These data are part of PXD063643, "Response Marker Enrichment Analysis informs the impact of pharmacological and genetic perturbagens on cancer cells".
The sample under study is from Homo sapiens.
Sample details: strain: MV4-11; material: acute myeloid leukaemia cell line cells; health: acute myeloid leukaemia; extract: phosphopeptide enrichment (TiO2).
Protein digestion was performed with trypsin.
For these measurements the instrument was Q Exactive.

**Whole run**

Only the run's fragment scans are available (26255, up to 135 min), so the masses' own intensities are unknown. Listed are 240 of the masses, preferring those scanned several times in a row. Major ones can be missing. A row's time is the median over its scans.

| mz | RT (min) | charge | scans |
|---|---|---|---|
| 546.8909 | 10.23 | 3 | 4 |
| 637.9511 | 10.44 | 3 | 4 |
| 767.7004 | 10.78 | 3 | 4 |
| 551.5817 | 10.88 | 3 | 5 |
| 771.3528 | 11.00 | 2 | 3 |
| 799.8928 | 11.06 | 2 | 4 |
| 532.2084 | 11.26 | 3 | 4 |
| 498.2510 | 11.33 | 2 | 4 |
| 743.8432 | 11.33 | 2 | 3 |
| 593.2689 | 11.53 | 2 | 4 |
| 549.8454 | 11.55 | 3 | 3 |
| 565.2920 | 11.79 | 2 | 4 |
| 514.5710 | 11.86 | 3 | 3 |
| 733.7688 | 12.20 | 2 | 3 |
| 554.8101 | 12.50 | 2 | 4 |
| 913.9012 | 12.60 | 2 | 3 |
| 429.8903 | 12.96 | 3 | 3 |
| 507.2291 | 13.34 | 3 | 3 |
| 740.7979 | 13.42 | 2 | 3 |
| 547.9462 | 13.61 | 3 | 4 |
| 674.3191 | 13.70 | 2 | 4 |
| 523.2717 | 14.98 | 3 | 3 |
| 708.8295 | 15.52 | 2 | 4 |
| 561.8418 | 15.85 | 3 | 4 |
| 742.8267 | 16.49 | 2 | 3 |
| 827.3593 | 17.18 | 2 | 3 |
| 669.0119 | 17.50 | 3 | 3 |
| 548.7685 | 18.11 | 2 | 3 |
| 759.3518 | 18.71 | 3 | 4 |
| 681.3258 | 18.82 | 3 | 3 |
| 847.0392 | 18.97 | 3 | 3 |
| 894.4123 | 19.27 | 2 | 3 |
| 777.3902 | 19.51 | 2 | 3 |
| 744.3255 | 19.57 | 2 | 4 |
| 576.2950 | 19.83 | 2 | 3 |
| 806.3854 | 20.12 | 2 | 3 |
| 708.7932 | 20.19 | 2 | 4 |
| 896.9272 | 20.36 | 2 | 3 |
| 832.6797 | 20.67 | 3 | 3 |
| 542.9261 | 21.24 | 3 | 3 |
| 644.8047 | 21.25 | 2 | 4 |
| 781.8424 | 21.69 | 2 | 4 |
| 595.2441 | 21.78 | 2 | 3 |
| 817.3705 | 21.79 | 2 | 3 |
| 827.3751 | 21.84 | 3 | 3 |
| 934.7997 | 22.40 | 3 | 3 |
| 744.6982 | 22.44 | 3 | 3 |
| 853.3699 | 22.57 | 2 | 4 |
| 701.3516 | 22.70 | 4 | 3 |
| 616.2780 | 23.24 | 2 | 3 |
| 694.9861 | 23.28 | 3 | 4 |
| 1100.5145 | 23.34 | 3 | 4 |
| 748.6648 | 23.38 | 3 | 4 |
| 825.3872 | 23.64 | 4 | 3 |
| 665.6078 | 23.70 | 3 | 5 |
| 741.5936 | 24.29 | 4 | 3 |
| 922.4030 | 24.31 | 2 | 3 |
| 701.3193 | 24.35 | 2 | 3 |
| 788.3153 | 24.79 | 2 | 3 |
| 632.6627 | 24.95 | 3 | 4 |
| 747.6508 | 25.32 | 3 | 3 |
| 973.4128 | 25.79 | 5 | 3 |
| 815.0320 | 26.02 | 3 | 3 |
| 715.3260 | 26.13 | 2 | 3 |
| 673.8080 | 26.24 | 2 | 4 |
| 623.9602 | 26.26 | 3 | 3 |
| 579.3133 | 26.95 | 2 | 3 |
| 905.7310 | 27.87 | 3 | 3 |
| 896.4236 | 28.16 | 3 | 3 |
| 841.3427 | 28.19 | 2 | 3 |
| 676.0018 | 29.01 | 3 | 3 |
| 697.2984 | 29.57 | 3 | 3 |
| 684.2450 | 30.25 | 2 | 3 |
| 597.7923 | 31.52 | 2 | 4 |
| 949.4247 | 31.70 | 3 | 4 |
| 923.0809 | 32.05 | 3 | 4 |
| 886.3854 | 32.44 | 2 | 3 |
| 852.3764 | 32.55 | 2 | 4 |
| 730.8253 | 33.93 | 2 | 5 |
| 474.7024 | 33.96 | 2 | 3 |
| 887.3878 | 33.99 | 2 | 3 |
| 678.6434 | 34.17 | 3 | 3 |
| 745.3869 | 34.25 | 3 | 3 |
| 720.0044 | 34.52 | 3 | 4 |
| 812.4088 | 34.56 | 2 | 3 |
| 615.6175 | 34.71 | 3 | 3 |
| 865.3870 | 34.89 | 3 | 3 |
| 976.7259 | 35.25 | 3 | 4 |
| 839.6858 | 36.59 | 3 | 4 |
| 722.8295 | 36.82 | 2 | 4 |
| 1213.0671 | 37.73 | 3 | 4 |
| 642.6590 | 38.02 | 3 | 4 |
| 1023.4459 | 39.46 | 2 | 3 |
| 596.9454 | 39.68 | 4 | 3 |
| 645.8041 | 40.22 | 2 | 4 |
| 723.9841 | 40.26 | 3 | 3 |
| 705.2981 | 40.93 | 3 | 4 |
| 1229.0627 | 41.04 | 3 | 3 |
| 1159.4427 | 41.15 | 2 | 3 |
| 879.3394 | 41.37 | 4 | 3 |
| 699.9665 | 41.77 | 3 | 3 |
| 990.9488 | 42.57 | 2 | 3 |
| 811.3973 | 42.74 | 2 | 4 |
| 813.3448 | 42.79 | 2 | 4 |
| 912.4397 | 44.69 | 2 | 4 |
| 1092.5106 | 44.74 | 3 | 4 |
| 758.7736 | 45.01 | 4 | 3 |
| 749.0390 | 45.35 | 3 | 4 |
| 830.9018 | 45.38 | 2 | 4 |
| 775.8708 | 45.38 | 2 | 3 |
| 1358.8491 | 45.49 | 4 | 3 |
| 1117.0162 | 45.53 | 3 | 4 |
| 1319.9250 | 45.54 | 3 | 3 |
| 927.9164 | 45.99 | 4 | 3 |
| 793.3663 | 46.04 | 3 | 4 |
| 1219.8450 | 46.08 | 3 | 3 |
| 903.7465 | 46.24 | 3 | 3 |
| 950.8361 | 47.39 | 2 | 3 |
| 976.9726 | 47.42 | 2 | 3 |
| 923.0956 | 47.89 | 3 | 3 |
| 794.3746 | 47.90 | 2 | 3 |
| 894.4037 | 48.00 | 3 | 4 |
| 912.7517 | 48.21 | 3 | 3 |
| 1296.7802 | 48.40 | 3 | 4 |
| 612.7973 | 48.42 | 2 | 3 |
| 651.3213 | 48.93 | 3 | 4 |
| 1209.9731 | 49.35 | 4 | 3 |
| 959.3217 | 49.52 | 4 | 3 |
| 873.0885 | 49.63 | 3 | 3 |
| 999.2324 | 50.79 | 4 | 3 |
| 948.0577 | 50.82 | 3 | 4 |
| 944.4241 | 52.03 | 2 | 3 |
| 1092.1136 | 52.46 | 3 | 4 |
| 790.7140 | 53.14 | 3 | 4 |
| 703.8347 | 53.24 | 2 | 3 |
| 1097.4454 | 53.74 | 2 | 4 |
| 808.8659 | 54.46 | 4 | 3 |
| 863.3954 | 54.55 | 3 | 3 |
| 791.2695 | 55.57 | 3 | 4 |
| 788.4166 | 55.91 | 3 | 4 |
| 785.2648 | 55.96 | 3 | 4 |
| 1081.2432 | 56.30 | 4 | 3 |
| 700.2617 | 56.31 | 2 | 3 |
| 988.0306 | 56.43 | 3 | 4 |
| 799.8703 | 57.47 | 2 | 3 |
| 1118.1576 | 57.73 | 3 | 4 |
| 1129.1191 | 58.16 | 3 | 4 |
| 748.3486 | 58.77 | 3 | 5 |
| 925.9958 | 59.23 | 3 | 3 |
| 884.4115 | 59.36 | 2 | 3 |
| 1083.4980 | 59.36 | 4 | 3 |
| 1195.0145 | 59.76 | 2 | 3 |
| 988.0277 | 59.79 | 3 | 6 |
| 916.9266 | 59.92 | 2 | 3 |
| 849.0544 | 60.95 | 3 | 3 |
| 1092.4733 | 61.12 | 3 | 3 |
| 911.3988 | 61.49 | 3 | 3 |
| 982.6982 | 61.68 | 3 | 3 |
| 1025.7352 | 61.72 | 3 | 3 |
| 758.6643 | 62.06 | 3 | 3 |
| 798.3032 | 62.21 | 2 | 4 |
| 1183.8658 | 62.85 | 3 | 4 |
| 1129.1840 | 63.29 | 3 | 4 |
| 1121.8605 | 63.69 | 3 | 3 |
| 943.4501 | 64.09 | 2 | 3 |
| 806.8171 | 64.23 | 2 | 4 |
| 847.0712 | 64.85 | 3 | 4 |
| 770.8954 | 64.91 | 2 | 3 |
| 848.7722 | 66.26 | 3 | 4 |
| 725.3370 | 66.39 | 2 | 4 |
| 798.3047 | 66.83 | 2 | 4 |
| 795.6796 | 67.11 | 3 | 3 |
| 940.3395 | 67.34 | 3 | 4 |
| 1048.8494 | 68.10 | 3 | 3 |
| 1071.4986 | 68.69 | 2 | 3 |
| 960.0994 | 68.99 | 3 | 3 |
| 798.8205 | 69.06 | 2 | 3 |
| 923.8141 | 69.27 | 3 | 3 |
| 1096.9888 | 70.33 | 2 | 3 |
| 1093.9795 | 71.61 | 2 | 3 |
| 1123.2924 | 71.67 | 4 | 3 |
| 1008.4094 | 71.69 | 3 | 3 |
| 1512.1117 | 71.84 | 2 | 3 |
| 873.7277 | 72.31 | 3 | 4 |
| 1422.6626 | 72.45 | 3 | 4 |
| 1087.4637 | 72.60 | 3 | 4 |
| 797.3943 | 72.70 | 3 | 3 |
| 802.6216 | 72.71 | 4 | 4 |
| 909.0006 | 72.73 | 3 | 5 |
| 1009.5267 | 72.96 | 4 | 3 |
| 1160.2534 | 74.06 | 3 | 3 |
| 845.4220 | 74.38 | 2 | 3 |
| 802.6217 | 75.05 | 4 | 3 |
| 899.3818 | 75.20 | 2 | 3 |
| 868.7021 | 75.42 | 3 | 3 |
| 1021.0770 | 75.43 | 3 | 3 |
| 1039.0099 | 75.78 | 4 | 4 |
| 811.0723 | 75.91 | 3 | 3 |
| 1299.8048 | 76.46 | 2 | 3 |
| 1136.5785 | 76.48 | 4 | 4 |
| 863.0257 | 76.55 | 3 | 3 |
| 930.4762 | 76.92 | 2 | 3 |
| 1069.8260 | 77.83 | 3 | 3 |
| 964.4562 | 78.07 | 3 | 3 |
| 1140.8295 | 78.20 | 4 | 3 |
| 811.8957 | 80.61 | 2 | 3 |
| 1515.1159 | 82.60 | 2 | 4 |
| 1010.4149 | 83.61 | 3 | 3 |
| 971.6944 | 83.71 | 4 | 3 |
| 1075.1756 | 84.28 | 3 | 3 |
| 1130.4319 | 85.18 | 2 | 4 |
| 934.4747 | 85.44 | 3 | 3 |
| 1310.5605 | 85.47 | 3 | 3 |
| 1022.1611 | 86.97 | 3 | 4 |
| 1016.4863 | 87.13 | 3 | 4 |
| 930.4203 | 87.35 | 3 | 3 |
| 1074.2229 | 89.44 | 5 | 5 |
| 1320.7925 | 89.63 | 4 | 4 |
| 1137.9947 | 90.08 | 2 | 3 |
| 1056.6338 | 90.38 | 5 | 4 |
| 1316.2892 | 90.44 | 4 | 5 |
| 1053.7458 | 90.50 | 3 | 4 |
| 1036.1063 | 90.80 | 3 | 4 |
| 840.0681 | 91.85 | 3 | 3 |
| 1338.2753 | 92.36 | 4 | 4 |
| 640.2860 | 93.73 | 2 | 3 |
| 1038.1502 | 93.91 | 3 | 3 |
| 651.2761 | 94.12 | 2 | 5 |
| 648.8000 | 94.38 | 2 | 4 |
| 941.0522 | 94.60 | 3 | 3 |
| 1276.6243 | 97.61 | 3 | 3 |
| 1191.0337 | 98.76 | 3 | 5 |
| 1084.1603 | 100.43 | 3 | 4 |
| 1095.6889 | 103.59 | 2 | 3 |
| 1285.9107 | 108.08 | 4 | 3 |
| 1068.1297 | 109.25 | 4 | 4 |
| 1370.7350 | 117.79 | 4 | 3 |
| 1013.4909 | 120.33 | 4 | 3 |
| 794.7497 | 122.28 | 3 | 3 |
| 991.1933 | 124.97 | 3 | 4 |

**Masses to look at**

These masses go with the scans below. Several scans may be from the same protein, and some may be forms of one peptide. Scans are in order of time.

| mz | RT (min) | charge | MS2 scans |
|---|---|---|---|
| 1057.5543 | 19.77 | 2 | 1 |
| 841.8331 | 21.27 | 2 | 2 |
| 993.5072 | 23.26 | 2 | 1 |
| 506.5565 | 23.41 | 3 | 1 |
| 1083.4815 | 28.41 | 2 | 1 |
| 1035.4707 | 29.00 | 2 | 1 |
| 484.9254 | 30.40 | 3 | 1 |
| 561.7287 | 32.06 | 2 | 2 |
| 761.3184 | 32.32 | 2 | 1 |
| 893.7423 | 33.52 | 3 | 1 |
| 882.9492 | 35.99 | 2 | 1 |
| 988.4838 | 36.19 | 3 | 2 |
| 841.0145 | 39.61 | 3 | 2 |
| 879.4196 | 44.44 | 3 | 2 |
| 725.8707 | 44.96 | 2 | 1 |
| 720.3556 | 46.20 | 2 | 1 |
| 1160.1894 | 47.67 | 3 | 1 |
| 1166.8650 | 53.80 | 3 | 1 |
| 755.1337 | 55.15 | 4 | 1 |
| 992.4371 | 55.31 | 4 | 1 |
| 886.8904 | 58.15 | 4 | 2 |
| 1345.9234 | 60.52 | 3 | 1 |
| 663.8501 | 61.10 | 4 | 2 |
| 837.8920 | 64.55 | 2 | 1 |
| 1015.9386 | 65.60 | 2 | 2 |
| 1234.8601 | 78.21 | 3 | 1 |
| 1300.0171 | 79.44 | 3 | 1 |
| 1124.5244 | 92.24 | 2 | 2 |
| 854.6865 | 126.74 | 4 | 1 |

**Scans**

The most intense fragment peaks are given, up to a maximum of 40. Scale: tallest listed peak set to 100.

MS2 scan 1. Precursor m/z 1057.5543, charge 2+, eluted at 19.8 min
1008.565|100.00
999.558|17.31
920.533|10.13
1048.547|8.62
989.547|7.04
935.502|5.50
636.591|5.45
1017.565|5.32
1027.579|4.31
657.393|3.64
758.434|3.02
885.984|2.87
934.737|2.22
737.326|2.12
Candidates, best first: {"KTKPPRPDS[+79.9663]PATTPNISVK": "90%"}
From: ETS-related transcription factor Elf-1 (ELF1, P32519)
Interpreted peaks: 657.39 [y6+], 758.43 [y7+], 1027.58 [y10+], 920.53 [b8+], 989.55 [b9-H3PO4+], 885.98 [b17-H3PO4++], 935.50 [b18-H3PO4++], 1008.57 [prec-H3PO4++], 1048.55 [prec-H2O++]

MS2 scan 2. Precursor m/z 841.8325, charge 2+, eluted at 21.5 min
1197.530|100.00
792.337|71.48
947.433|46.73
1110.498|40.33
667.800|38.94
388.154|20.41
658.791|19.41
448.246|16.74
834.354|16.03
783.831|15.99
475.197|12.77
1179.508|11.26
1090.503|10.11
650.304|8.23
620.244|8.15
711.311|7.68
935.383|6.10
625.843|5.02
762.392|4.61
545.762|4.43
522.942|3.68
Candidates, best first: {"YSHSYLS[+79.9663]DSDTEAK": "90%", "YSHSYLSDS[+79.9663]DTEAK": "5%"}
From: Unconventional myosin-XVIIIa (MYO18A, Q92614)
Interpreted peaks for the first candidate: 448.25 [y4+], 650.30 [y6+], 388.15 [b3+], 475.20 [b4+], 834.35 [y8-H3PO4+], 947.43 [y9-H3PO4+], 1110.50 [y10-H3PO4+], 1197.53 [y11-H3PO4+], 667.80 [y12-H3PO4++], 711.31 [y13-H3PO4++], 620.24 [b5-H2O+], 935.38 [b8-H3PO4+]

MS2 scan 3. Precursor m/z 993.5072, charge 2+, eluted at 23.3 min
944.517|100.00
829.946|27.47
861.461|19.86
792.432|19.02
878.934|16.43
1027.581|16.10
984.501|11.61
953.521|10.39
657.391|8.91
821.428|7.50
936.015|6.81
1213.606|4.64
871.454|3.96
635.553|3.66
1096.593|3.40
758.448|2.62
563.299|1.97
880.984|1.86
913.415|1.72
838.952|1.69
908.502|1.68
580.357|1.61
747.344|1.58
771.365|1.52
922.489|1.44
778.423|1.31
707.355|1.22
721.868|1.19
Against scan 1, this peptide measures about 128.09 Da lighter. Shared peaks include scan 1's y6+, y7+ and y10+. Moved by the same mass: that scan's b8+ to 792.43 (b7+ here).
Candidates, best first: {"TKPPRPDS[+79.9663]PATTPNISVK": "99%"}
From: ETS-related transcription factor Elf-1 (ELF1, P32519)
Interpreted peaks: 657.39 [y6+], 758.45 [y7+], 1027.58 [y10+], 878.93 [y16++], 580.36 [b5+], 792.43 [b7+], 1096.59 [y11-H3PO4+], 829.95 [y16-H3PO4++], 861.46 [b8-H3PO4+], 721.87 [b14-H3PO4++], 778.42 [b15-H3PO4++], 871.45 [b17-H3PO4++], 944.52 [prec-H3PO4++], 984.50 [prec-H2O++]

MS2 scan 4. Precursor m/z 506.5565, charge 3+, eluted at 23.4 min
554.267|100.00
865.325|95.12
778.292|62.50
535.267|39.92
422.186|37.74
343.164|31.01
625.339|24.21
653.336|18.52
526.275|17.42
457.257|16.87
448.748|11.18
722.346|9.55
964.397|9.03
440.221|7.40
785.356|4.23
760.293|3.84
Candidates, best first: {"RGEPNVSY[+79.9663]IC[+57.0215]SR": "95%"}
From: Glycogen synthase kinase-3 beta (GSK3B, P49841) (or a close relative)
Interpreted peaks: 422.19 [y3+], 535.27 [y4+], 778.29 [y5+], 865.33 [y6+], 964.40 [y7+], 440.22 [b4+], 554.27 [b5+], 653.34 [b6+], 760.29 [y5-H2O+], 722.35 [b7-H2O+], 526.28 [a5+], 625.34 [a6+]

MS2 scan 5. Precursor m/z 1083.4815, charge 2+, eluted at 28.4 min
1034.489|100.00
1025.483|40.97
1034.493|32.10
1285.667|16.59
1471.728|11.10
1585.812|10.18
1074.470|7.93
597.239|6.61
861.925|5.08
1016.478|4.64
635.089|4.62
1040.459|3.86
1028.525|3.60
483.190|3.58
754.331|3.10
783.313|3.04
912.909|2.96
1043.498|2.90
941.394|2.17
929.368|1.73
Candidates, best first: {"GGSGSHNWGTVKDELTES[+79.9663]PK": "80%", "GGSGSHNWGTVKDELT[+79.9663]ESPK": "10%"}
From: SERPINE1 mRNA-binding protein 1 (SERBP1, Q8NC51)
Interpreted peaks for the first candidate: 754.33 [y6+], 483.19 [b6+], 597.24 [b7+], 783.31 [b8+], 941.39 [b10+], 1040.46 [b11+], 1028.53 [y9-H3PO4+], 1285.67 [y12-H3PO4+], 1471.73 [y13-H3PO4+], 1585.81 [y14-H3PO4+], 861.93 [y15-H3PO4++], 912.91 [b18-H3PO4++], 1034.49 [prec-H3PO4++], 1074.47 [prec-H2O++]

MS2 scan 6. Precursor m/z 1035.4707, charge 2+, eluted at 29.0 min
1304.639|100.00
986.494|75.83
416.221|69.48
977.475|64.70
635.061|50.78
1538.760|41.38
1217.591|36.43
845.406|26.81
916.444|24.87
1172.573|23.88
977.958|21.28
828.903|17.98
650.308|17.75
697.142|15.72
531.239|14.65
Candidates, best first: {"LDSS[+79.9663]PSVSSTLAAKDDPDGK": "55%", "LDS[+79.9663]SPSVSSTLAAKDDPDGK": "15%", "LDSSPS[+79.9663]VSSTLAAKDDPDGK": "15%"}
From: Treacle protein (TCOF1, Q13428)
Interpreted peaks for the first candidate: 416.22 [y4+], 531.24 [y5+], 845.41 [y8+], 916.44 [y9+], 1217.59 [y12+], 1304.64 [y13+], 828.90 [y17-H3PO4++], 986.49 [prec-H3PO4++]

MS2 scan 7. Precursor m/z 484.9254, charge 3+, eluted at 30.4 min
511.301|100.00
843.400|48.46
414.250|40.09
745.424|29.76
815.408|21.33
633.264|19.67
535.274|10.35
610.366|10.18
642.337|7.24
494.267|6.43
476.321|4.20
Candidates, best first: {"KET[+79.9663]PPPLVPPAAR": "90%"}
From: Methylosome protein WDR77 (WDR77, Q9BQA1)
Interpreted peaks: 414.25 [y4+], 511.30 [y5+], 610.37 [y6+], 633.26 [b5+], 843.40 [b7+], 494.27 [y5-NH3+], 745.42 [b7-H3PO4+], 815.41 [a7+]

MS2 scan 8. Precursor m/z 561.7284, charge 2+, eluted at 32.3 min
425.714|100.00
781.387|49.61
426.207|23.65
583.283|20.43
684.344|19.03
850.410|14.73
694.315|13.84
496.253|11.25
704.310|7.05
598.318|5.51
Candidates, best first: {"SSS[+79.9663]PTSYWK": "95%"}
From: Unconventional myosin-XVIIIa (MYO18A, Q92614)
Interpreted peaks: 496.25 [y3+], 583.28 [y4+], 684.34 [y5+], 781.39 [y6+], 850.41 [y7-H3PO4+], 425.71 [y7-H3PO4++]

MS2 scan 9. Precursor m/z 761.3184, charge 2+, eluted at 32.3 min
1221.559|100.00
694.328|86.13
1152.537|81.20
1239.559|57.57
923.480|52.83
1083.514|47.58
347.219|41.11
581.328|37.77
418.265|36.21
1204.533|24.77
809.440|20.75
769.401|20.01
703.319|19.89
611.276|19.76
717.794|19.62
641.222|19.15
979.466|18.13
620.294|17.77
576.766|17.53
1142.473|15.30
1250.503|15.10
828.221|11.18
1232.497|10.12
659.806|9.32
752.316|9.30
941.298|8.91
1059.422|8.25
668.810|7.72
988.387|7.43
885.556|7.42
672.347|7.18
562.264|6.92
Candidates, best first: {"SPSS[+79.9663]C[+57.0215]NDLYATVK": "98%"}
From: Phosphoprotein associated with glycosphingolipid-enriched microdomains 1 (PAG1, Q9NWQ8)
Interpreted peaks: 418.27 [y4+], 581.33 [y5+], 809.44 [y7+], 923.48 [y8+], 1083.51 [y9+], 1250.50 [y10+], 717.79 [y12++], 828.22 [b7+], 941.30 [b8+], 1152.54 [y10-H3PO4+], 1232.50 [y10-H2O+], 576.77 [y10-H3PO4++], 1239.56 [y11-H3PO4+], 620.29 [y11-H3PO4++], 668.81 [y12-H3PO4++], 752.32 [prec-H2O++]

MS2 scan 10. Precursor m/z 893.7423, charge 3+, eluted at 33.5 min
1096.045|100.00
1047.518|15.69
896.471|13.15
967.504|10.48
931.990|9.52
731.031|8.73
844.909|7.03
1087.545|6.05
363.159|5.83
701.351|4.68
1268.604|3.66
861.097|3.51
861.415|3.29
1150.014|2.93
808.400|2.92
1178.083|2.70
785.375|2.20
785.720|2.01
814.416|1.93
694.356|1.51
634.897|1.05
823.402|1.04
Candidates, best first: {"S[+79.9663]ASYPC[+57.0215]AAPRPGAPETTALHGGFQR": "45%", "SAS[+79.9663]YPC[+57.0215]AAPRPGAPETTALHGGFQR": "40%"}
From: Autophagy-related protein 9A (ATG9A, Q7Z3C6)
Interpreted peaks for the first candidate: 701.35 [y6+], 814.42 [y7+], 1087.55 [y10+], 896.47 [y17++], 931.99 [y18++], 967.50 [y19++], 1047.52 [y20++], 1096.05 [y21++], 1268.60 [b13-H3PO4+], 861.10 [prec-H3PO4+++]

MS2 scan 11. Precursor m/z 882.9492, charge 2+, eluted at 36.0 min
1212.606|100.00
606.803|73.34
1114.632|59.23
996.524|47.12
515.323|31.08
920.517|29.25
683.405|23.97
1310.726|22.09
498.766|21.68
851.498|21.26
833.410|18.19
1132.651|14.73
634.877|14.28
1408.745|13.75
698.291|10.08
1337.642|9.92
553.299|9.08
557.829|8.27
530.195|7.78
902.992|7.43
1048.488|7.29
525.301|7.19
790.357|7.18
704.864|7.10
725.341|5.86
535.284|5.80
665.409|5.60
Candidates, best first: {"APSTPVPPS[+79.9663]PAPAPGLTK": "90%"}
From: Microspherule protein 1 (MCRS1, Q96EZ8)
Interpreted peaks: 515.32 [y5+], 683.41 [y7+], 851.50 [y9+], 1212.61 [y12+], 606.80 [y12++], 1408.75 [y14+], 704.86 [y14++], 553.30 [b6+], 665.41 [y7-H2O+], 920.52 [y10-H3PO4+], 1114.63 [y12-H3PO4+], 1310.73 [y14-H3PO4+], 535.28 [b6-H2O+], 525.30 [a6+]

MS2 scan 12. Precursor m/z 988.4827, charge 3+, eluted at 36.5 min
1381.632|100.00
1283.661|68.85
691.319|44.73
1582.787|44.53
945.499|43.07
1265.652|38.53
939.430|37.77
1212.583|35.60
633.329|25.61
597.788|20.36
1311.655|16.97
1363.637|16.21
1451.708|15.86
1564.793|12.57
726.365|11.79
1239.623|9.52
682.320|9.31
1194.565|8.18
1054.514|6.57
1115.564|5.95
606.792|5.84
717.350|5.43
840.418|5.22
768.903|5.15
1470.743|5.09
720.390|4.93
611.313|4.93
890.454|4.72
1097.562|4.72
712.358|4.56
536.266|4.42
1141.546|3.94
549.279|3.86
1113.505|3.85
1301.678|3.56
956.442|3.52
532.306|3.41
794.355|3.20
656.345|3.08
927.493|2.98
Candidates, best first: {"KQEGPATQVDSAVGTLPATS[+79.9663]PQSTSVQAK": "85%", "KQEGPATQVDSAVGTLPAT[+79.9663]SPQSTSVQAK": "5%"}
From: a variant or close relative of Treacle protein (TCOF1, Q13428)
Interpreted peaks for the first candidate: 532.31 [y5+], 720.39 [y7+], 945.50 [y9+], 1381.63 [y13+], 691.32 [y13++], 611.31 [b6+], 712.36 [b7+], 840.42 [b8+], 1054.51 [b10+], 1141.55 [b11+], 1212.58 [b12+], 606.79 [b12++], 1311.66 [b13+], 1582.79 [b16+], 927.49 [y9-H2O+], 1115.56 [y11-H3PO4+], 1283.66 [y13-H3PO4+], 682.32 [y13-H2O++], 1194.57 [b12-H2O+], 597.79 [b12-H2O++], 1451.71 [b15-H2O+], 726.37 [b15-H2O++], 1564.79 [b16-H2O+]

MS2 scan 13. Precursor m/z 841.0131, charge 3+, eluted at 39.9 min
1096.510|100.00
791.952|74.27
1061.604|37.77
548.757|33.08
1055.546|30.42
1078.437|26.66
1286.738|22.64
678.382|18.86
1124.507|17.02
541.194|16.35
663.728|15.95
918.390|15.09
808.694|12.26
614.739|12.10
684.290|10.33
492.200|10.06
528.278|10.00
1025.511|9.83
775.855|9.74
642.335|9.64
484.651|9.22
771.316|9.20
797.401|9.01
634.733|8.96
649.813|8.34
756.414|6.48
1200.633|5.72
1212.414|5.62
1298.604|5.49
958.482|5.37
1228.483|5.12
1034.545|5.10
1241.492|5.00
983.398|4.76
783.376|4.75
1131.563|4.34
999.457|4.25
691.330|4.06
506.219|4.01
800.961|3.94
Candidates, best first: {"[-17.0265]-QHS[+79.9663]GDHENLMNVPSDKEMFSR": "90%"}
From: Phosphoprotein associated with glycosphingolipid-enriched microdomains 1 (PAG1, Q9NWQ8)
Interpreted peaks: 797.40 [y6+], 999.46 [y8+], 1096.51 [y9+], 548.76 [y9++], 484.65 [b8++], 541.19 [b9++], 1212.41 [b10+], 663.73 [b11++], 983.40 [b9-H3PO4+], 492.20 [b9-H3PO4++], 1228.48 [b11-H3PO4+], 614.74 [b11-H3PO4++]

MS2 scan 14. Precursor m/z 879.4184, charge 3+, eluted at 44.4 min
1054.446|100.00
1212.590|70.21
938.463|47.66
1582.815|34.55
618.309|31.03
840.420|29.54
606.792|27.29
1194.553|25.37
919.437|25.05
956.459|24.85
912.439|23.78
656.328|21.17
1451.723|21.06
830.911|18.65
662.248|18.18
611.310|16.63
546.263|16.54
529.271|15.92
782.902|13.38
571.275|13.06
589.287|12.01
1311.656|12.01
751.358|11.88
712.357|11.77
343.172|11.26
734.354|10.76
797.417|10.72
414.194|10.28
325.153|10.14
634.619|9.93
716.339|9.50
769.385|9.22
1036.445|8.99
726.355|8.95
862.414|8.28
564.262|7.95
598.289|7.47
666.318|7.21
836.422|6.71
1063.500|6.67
Against scan 12, this peptide measures about 327.19 Da lighter. Recurring here: scan 12's b6+, b7+, b8+, b12+, b12++, b13+ and b16+. Moved by the same mass: scan 12's y9+ to 618.31 (y6+ here), y13+ to 1054.45 (y10+ here).
Candidates, best first: {"KQEGPATQVDSAVGTLPATS[+79.9663]PQSTSV": "75%", "KQEGPATQVDSAVGTLPAT[+79.9663]SPQSTSV": "15%"}
From: a variant or close relative of Treacle protein (TCOF1, Q13428)
Interpreted peaks for the first candidate: 618.31 [y6+], 1054.45 [y10+], 611.31 [b6+], 712.36 [b7+], 840.42 [b8+], 571.28 [b11++], 1212.59 [b12+], 606.79 [b12++], 1311.66 [b13+], 656.33 [b13++], 1582.82 [b16+], 956.46 [y10-H3PO4+], 1036.45 [y10-H2O+], 1194.55 [b12-H2O+], 598.29 [b12-NH3++], 1451.72 [b15-H2O+], 726.36 [b15-H2O++], 782.90 [b16-H2O++], 414.19 [internal PQST]

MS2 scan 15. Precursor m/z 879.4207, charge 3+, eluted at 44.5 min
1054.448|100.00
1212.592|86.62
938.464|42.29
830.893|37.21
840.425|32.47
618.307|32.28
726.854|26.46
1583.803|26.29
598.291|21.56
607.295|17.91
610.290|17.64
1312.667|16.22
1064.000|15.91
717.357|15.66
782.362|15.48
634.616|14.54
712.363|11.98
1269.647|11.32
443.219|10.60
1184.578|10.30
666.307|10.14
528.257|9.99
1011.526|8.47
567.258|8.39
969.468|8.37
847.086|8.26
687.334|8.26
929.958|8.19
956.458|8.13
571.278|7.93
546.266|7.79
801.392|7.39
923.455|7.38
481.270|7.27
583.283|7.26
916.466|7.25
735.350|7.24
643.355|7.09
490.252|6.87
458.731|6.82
Compared with scan 12, this peptide measures about 327.19 Da lighter. Recurring here: that scan's b7+, b8+ and b12+. Shifted by that mass: scan 12's y9+ to 618.31 (y6+ here), y13+ to 1054.45 (y10+ here).
Candidates, best first: {"KQEGPATQVDSAVGTLPATS[+79.9663]PQSTSV": "85%", "KQEGPATQVDSAVGTLPAT[+79.9663]SPQSTSV": "5%"}
From: a variant or close relative of Treacle protein (TCOF1, Q13428)
Interpreted peaks for the first candidate: 618.31 [y6+], 1054.45 [y10+], 443.22 [b4+], 712.36 [b7+], 840.43 [b8+], 571.28 [b11++], 1212.59 [b12+], 687.33 [y7-H3PO4+], 956.46 [y10-H3PO4+], 598.29 [b12-NH3++], 726.85 [b15-NH3++]

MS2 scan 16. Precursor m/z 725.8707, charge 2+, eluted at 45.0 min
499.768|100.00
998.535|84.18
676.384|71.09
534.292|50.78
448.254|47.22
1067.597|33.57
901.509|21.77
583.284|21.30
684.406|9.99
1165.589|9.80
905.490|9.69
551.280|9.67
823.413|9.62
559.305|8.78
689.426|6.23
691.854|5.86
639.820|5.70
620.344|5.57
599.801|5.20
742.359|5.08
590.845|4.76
Candidates, best first: {"ATLPS[+79.9663]PDKLPGFK": "90%"}
From: Ubiquitin-like modifier-activating enzyme 1 (UBA1, P22314)
Interpreted peaks: 448.25 [y4+], 689.43 [y6+], 901.51 [y8+], 583.28 [y10++], 639.82 [y11++], 1067.60 [y10-H3PO4+], 534.29 [y10-H3PO4++], 590.85 [y11-H3PO4++], 905.49 [b9-H3PO4+]

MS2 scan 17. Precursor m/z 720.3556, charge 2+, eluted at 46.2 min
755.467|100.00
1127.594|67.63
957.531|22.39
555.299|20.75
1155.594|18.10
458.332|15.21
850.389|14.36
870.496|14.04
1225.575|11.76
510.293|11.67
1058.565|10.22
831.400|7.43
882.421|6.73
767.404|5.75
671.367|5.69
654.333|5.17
Candidates, best first: {"TIS[+79.9663]TSDPAEVLVK": "90%", "TIST[+79.9663]SDPAEVLVK": "5%"}
From: Protein LYRIC (MTDH, Q86UE4)
Interpreted peaks for the first candidate: 458.33 [y4+], 755.47 [y7+], 870.50 [y8+], 957.53 [y9+], 1058.57 [y10+], 1225.58 [y11+], 1127.59 [y11-H3PO4+], 671.37 [prec-H3PO4++], 510.29 [internal PAEVL]

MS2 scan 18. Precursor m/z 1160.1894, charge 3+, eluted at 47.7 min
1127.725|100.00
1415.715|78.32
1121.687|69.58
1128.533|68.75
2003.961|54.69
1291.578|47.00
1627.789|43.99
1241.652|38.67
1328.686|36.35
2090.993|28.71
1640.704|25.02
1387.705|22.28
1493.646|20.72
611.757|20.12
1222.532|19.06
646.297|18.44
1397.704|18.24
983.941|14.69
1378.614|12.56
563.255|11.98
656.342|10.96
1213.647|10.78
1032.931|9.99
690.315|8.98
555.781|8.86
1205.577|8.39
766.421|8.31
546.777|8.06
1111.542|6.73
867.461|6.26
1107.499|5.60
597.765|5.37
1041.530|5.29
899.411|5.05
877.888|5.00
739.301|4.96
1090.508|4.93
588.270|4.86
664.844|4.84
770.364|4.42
Candidates, best first: {"RPPSQSLTSSSLSSPDIFDSPS[+79.9663]PEEDKEEHI": "98%"}
From: SH3 domain-containing kinase-binding protein 1 (SH3KBP1, Q96B97)
Interpreted peaks: 770.36 [y6+], 899.41 [y7+], 563.26 [y9++], 766.42 [b7+], 867.46 [b8+], 1041.53 [b10+], 1241.65 [b12+], 1328.69 [b13+], 664.84 [b13++], 1415.72 [b14+], 1627.79 [b16+], 1107.50 [y9-H2O+], 597.77 [y10-H3PO4++], 1291.58 [y11-H3PO4+], 646.30 [y11-H3PO4++], 1378.61 [y12-H3PO4+], 1493.65 [y13-H3PO4+], 1640.70 [y14-H3PO4+], 1111.54 [b11-NH3+], 555.78 [b11-H2O++], 656.34 [b13-NH3++], 1397.70 [b14-H2O+], 1128.53 [b22-H3PO4++], 1213.65 [a12+], 588.27 [internal PDIFD]

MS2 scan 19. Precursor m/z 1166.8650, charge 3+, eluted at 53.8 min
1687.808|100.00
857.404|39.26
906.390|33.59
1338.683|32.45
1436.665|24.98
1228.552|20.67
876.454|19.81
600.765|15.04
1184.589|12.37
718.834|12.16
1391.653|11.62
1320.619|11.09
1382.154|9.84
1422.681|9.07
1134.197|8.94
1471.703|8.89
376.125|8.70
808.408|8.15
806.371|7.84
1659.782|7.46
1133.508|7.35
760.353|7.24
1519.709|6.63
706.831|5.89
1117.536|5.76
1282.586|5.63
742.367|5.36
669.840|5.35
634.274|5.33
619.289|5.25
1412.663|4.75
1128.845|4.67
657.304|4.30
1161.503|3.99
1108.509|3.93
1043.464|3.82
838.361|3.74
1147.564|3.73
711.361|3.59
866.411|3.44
Candidates, best first: {"AFAAVPTSHPPEDAPAQPPT[+79.9663]PGPAAS[+79.9663]PEQLSFR": "90%"}
From: Protein scribble homolog (SCRIB, Q14160)
Interpreted peaks: 876.45 [y7+], 1043.46 [y8+], 1282.59 [y11+], 1436.67 [y13+], 718.83 [y13++], 906.39 [y16++], 1320.62 [b13+], 1391.65 [b14+], 1687.81 [b17+], 1228.55 [b25++], 1184.59 [y11-H3PO4+], 1338.68 [y13-H3PO4+], 669.84 [y13-H3PO4++], 1519.71 [y14-H3PO4+], 760.35 [y14-H3PO4++], 857.40 [y16-H3PO4++], 1422.68 [y27-H3PO4++], 1134.20 [prec-H3PO4+++], 376.13 [internal PPT[+79.9663]]

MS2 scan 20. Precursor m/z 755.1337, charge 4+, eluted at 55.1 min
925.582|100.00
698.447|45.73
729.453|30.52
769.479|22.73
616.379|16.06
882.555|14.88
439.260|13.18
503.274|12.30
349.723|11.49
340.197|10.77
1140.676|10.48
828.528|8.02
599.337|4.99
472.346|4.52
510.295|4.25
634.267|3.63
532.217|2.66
Candidates, best first: {"IKEEVLS[+79.9663]ESEAENQQAGAAALAPEIVIK": "30%", "IKEEVLSES[+79.9663]EAENQQAGAAALAPEIVIK": "25%"}
From: Anaphase-promoting complex subunit 4 (ANAPC4, Q9UJX5), if the peptide is right
Interpreted peaks for the first candidate: 472.35 [y4+], 698.45 [y6+], 349.72 [y6++], 769.48 [y7+], 882.56 [y8+], 599.34 [b5+]

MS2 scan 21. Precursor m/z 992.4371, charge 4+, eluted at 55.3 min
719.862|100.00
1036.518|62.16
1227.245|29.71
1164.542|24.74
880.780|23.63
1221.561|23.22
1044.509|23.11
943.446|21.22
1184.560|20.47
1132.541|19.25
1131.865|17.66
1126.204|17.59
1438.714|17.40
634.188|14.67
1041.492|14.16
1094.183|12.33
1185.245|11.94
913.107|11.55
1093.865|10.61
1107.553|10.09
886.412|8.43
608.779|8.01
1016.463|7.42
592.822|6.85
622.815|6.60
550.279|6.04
Candidates, best first: {"[+42.0106]-M[+15.9949]ESADFYEAEPRPPMSSHLQS[+79.9663]PPHAPSSAAFGFPR": "25%", "[+42.0106]-M[+15.9949]ESADFY[+79.9663]EAEPRPPMSSHLQSPPHAPSSAAFGFPR": "15%", "[+42.0106]-M[+15.9949]ES[+79.9663]ADFYEAEPRPPMSSHLQSPPHAPSSAAFGFPR": "5%"}
From: CCAAT/enhancer-binding protein alpha (CEBPA, P49715), if the peptide is right
Interpreted peaks for the first candidate: 1036.52 [y10+], 1107.55 [y11+], 622.82 [y12++], 1438.71 [y14+], 719.86 [y14++]

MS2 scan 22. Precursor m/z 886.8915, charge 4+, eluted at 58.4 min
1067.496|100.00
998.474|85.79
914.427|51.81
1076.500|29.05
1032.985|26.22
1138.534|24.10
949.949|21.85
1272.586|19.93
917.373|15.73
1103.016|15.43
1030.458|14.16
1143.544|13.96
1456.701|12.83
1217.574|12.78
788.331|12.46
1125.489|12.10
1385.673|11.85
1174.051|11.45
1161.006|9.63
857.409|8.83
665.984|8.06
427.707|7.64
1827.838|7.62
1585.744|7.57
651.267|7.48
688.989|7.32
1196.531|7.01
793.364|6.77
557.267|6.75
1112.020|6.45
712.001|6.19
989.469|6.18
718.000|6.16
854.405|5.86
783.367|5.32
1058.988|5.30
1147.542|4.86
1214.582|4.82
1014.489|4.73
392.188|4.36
Candidates, best first: none found

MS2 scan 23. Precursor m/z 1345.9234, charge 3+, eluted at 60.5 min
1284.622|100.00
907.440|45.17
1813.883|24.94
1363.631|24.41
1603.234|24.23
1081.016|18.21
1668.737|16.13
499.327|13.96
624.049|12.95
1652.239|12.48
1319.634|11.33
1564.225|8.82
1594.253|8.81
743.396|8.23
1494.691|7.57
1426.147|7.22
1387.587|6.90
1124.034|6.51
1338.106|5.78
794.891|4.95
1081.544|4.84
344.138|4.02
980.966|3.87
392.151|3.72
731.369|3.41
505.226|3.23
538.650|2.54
Candidates, best first: {"IFDEVMGC[+57.0215]FSDS[+79.9663]PPQSPTFPEAGHTSLYDEDKVPR": "50%", "IFDEVMGC[+57.0215]FS[+79.9663]DSPPQSPTFPEAGHTSLYDEDKVPR": "10%"}
From: Acetyl-CoA carboxylase 1 (ACACA, Q13085), if the peptide is right
Interpreted peaks for the first candidate: 499.33 [y4+], 743.40 [y6+], 1813.88 [y16+], 907.44 [y16++], 980.97 [y17++], 1284.62 [y23++], 505.23 [b4+]

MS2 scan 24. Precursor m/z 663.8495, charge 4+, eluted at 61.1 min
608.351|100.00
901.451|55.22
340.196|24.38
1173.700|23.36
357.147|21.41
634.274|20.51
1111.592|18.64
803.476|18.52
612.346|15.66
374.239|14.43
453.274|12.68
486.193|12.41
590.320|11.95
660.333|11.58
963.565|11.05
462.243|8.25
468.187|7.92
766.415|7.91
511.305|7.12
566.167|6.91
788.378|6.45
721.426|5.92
Candidates, best first: {"QGSFTIEKPS[+79.9663]PNIPIELIPHINK": "70%", "QGS[+79.9663]FTIEKPSPNIPIELIPHINK": "10%", "QGSFT[+79.9663]IEKPSPNIPIELIPHINK": "5%"}
From: Centrosomal protein of 170 kDa (CEP170, Q5SW79)
Interpreted peaks for the first candidate: 374.24 [y3+], 511.31 [y4+], 608.35 [y5+], 721.43 [y6+], 963.57 [y8+], 1173.70 [y10+], 462.24 [internal PHIN]

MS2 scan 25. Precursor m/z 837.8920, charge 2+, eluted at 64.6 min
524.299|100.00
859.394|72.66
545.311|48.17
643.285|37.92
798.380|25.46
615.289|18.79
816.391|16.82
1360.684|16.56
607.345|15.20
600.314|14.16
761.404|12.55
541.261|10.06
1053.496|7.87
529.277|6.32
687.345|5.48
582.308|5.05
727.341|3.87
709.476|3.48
Candidates, best first: {"TQLWASEPGT[+79.9663]PPLPT": "99%"}
From: Serrate RNA effector molecule homolog (SRRT, Q9BXP5)
Interpreted peaks: 859.39 [y8+], 529.28 [b4+], 600.31 [b5+], 687.35 [b6+], 816.39 [b7+], 607.35 [y6-H3PO4+], 582.31 [b5-H2O+], 798.38 [b7-H2O+], 1053.50 [b10-H3PO4+], 1360.68 [b13-H3PO4+], 643.29 [internal PGT[+79.9663]PPL]

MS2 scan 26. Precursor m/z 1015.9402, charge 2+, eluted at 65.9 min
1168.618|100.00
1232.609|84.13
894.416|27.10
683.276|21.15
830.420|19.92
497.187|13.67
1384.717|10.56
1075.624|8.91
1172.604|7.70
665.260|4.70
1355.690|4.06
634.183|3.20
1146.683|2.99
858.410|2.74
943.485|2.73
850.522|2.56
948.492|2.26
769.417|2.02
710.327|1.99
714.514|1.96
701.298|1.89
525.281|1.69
Candidates, best first: {"S[+79.9663]TSEGAWPQLPSGLSM[+15.9949]MR": "20%", "S[+79.9663]TSEGAWPQLPSGLSMM[+15.9949]R": "15%", "STS[+79.9663]EGAWPQLPSGLSM[+15.9949]MR": "15%", "ST[+79.9663]SEGAWPQLPSGLSM[+15.9949]MR": "5%"}
From: Gasdermin-D (GSDMD, P57764), if the peptide is right
Interpreted peaks for the first candidate: 710.33 [y6+], 894.42 [y8+], 1232.61 [y11+], 830.42 [y8-CH4SO+], 1168.62 [y11-CH4SO+], 701.30 [b7-H3PO4+], 525.28 [internal WPQL]

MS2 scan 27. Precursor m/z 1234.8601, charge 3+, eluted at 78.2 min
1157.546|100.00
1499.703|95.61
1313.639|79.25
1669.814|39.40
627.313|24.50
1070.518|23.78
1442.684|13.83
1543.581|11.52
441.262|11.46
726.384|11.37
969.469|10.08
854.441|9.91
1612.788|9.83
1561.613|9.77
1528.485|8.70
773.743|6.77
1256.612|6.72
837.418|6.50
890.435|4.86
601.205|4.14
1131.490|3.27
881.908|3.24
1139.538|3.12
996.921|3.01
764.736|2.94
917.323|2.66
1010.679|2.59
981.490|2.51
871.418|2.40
Candidates, best first: {"T[+79.9663]DADSESDNSDNNTIFVQGLGEGVSTDQVGEFFK": "30%", "TDADS[+79.9663]ESDNSDNNTIFVQGLGEGVSTDQVGEFFK": "25%", "TDADSES[+79.9663]DNSDNNTIFVQGLGEGVSTDQVGEFFK": "15%", "TDADSESDNS[+79.9663]DNNTIFVQGLGEGVSTDQVGEFFK": "15%"}
From: TATA-binding protein-associated factor 2N (TAF15, Q92804)
Interpreted peaks for the first candidate: 627.31 [y5+], 726.38 [y6+], 854.44 [y7+], 969.47 [y8+], 1070.52 [y9+], 1157.55 [y10+], 1256.61 [y11+], 1313.64 [y12+], 1442.68 [y13+], 1499.70 [y14+], 1612.79 [y15+], 1669.81 [y16+], 837.42 [y7-NH3+], 1139.54 [y10-H2O+], 890.44 [y17-H2O++], 601.21 [b6-H3PO4+], 1528.49 [b14-H2O+]

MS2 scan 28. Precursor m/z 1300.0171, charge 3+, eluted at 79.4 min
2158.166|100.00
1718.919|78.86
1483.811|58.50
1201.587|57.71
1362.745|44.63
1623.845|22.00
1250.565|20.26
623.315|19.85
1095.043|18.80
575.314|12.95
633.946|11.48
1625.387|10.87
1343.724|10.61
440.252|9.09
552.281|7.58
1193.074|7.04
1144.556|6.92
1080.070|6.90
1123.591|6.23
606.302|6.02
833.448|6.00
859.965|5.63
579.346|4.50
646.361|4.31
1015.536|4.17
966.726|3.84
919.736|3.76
Candidates, best first: {"NS[+79.9663]PTGLAPLPALSPAALSPAALSPASTPHLANLAAPSFPK via the M+2 peak": "35%", "NSPTGLAPLPALSPAALS[+79.9663]PAALSPASTPHLANLAAPSFPK via the M+2 peak": "10%", "NSPTGLAPLPALS[+79.9663]PAALSPAALSPASTPHLANLAAPSFPK via the M+2 peak": "10%", "NSPT[+79.9663]GLAPLPALSPAALSPAALSPASTPHLANLAAPSFPK via the M+2 peak": "5%"}
From: Protein FAM193A (FAM193A, P78312), if the peptide is right
Interpreted peaks for the first candidate: 575.31 [y5+], 646.36 [y6+], 1362.75 [y13+], 1718.92 [y17+], 859.97 [y17++], 2158.17 [y22+], 552.28 [b6-H3PO4+], 623.32 [b7-H3PO4+], 833.45 [b9-H3PO4+], 440.25 [internal PTGLA], 579.35 [internal PLPALS]

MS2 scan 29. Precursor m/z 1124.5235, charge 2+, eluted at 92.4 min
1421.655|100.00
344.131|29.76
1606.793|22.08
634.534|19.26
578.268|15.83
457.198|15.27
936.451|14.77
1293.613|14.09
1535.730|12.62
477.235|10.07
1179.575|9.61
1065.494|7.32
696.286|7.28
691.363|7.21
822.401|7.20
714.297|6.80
Candidates, best first: {"NNNIDAAIEN[+0.9840]IENMLTSENK": "55%", "N[+0.9840]NNIDAAIENIENMLTSENK": "15%"}
From: Leucine-rich PPR motif-containing protein, mitochondrial (LRPPRC, P42704), if the peptide is right
Interpreted peaks for the first candidate: 477.24 [y4+], 578.27 [y5+], 691.36 [y6+], 822.40 [y7+], 936.45 [y8+], 1065.49 [y9+], 1293.61 [y11+], 1535.73 [y13+], 1606.79 [y14+], 696.29 [b7-NH3+]

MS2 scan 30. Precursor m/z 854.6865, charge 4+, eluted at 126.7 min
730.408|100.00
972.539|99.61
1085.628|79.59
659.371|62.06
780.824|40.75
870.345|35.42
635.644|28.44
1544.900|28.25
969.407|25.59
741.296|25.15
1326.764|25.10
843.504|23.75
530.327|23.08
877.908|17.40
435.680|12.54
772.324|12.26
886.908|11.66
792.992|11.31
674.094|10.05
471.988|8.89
Candidates, best first: {"SHMQEQEVGDGTNFVLVFAGALLELAEELLR": "90%"}
From: T-complex protein 1 subunit theta (CCT8, P50990)
Interpreted peaks: 530.33 [y4+], 659.37 [y5+], 730.41 [y6+], 843.50 [y7+], 972.54 [y8+], 1085.63 [y9+], 1326.76 [y12+], 741.30 [b6+], 870.35 [b7+], 435.68 [b7++], 969.41 [b8+], 780.82 [b14++], 886.91 [b16++], 772.32 [b14-NH3++], 877.91 [b16-H2O++]

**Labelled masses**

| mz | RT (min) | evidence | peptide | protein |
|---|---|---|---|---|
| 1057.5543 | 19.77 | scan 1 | KTKPPRPDS[+79.9663]PATTPNISVK | ELF1 |
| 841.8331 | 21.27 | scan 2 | YSHSYLS[+79.9663]DSDTEAK (site uncertain) | MYO18A |
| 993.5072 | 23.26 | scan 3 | TKPPRPDS[+79.9663]PATTPNISVK | ELF1 |
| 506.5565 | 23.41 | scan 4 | RGEPNVSY[+79.9663]IC[+57.0215]SR | GSK3B (or a close relative) |
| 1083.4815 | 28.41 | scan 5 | GGSGSHNWGTVKDELTES[+79.9663]PK (site uncertain) | SERBP1 |
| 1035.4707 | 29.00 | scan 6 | LDSS[+79.9663]PSVSSTLAAKDDPDGK (site uncertain) | TCOF1 |
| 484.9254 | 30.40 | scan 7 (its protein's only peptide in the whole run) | KET[+79.9663]PPPLVPPAAR | WDR77 (rests on one peptide) |
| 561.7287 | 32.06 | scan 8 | SSS[+79.9663]PTSYWK | MYO18A |
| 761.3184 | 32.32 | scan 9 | SPSS[+79.9663]C[+57.0215]NDLYATVK | PAG1 |
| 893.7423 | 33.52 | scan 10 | S[+79.9663]ASYPC[+57.0215]AAPRPGAPETTALHGGFQR (site uncertain) | ATG9A |
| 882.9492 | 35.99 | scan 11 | APSTPVPPS[+79.9663]PAPAPGLTK | MCRS1 |
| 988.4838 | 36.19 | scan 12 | KQEGPATQVDSAVGTLPATS[+79.9663]PQSTSVQAK (site uncertain) | a variant or close relative of TCOF1 |
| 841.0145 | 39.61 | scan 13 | [-17.0265]-QHS[+79.9663]GDHENLMNVPSDKEMFSR | PAG1 |
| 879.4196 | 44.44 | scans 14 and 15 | KQEGPATQVDSAVGTLPATS[+79.9663]PQSTSV (site uncertain) | a variant or close relative of TCOF1 |
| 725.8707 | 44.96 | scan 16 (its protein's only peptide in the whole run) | ATLPS[+79.9663]PDKLPGFK | UBA1 (rests on one peptide) |
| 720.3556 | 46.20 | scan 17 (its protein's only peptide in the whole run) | TIS[+79.9663]TSDPAEVLVK (site uncertain) | MTDH (rests on one peptide) |
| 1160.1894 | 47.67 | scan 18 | RPPSQSLTSSSLSSPDIFDSPS[+79.9663]PEEDKEEHI | SH3KBP1 |
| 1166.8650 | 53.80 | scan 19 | AFAAVPTSHPPEDAPAQPPT[+79.9663]PGPAAS[+79.9663]PEQLSFR | SCRIB |
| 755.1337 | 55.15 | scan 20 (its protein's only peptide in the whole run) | IKEEVLS[+79.9663]ESEAENQQAGAAALAPEIVIK (only a guess) | ANAPC4, if the peptide is right (rests on one peptide) |
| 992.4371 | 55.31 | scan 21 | [+42.0106]-M[+15.9949]ESADFYEAEPRPPMSSHLQS[+79.9663]PPHAPSSAAFGFPR (only a guess) | CEBPA, if the peptide is right |
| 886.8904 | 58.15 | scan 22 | unlabelled | - |
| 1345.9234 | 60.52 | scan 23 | IFDEVMGC[+57.0215]FSDS[+79.9663]PPQSPTFPEAGHTSLYDEDKVPR (only a guess) | ACACA, if the peptide is right |
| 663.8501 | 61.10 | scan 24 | QGSFTIEKPS[+79.9663]PNIPIELIPHINK (site uncertain) | CEP170 |
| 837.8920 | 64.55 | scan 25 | TQLWASEPGT[+79.9663]PPLPT | SRRT |
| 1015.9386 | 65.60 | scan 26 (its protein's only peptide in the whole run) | S[+79.9663]TSEGAWPQLPSGLSM[+15.9949]MR (only a guess) | GSDMD, if the peptide is right (rests on one peptide) |
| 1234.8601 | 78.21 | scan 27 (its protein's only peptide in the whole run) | T[+79.9663]DADSESDNSDNNTIFVQGLGEGVSTDQVGEFFK (site uncertain) | TAF15 (rests on one peptide) |
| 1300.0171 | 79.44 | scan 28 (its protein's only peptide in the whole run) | NS[+79.9663]PTGLAPLPALSPAALSPAALSPASTPHLANLAAPSFPK via the M+2 peak (only a guess) | FAM193A, if the peptide is right (rests on one peptide) |
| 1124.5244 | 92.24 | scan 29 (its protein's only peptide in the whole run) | NNNIDAAIEN[+0.9840]IENMLTSENK (uncertain) | LRPPRC, if the peptide is right (rests on one peptide) |
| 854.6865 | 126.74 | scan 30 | SHMQEQEVGDGTNFVLVFAGALLELAEELLR | CCT8 |

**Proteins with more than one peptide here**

- Scans 1 and 3: 2 peptides of ETS-related transcription factor Elf-1 (ELF1, P32519). These scans cover residues 179-197 of its 619 residues.
- Scans 2 and 8: 2 peptides of Unconventional myosin-XVIIIa (MYO18A, Q92614). These scans cover residues 2005-2013 and 2035-2048 of its 2054 residues.
- Scans 6, 12, 14 and 15: 3 peptides of Treacle protein (TCOF1, Q13428) or of its close relatives.
- Scans 9 and 13: 2 peptides of Phosphoprotein associated with glycosphingolipid-enriched microdomains 1 (PAG1, Q9NWQ8). These scans cover residues 48-68 and 351-363 of its 432 residues.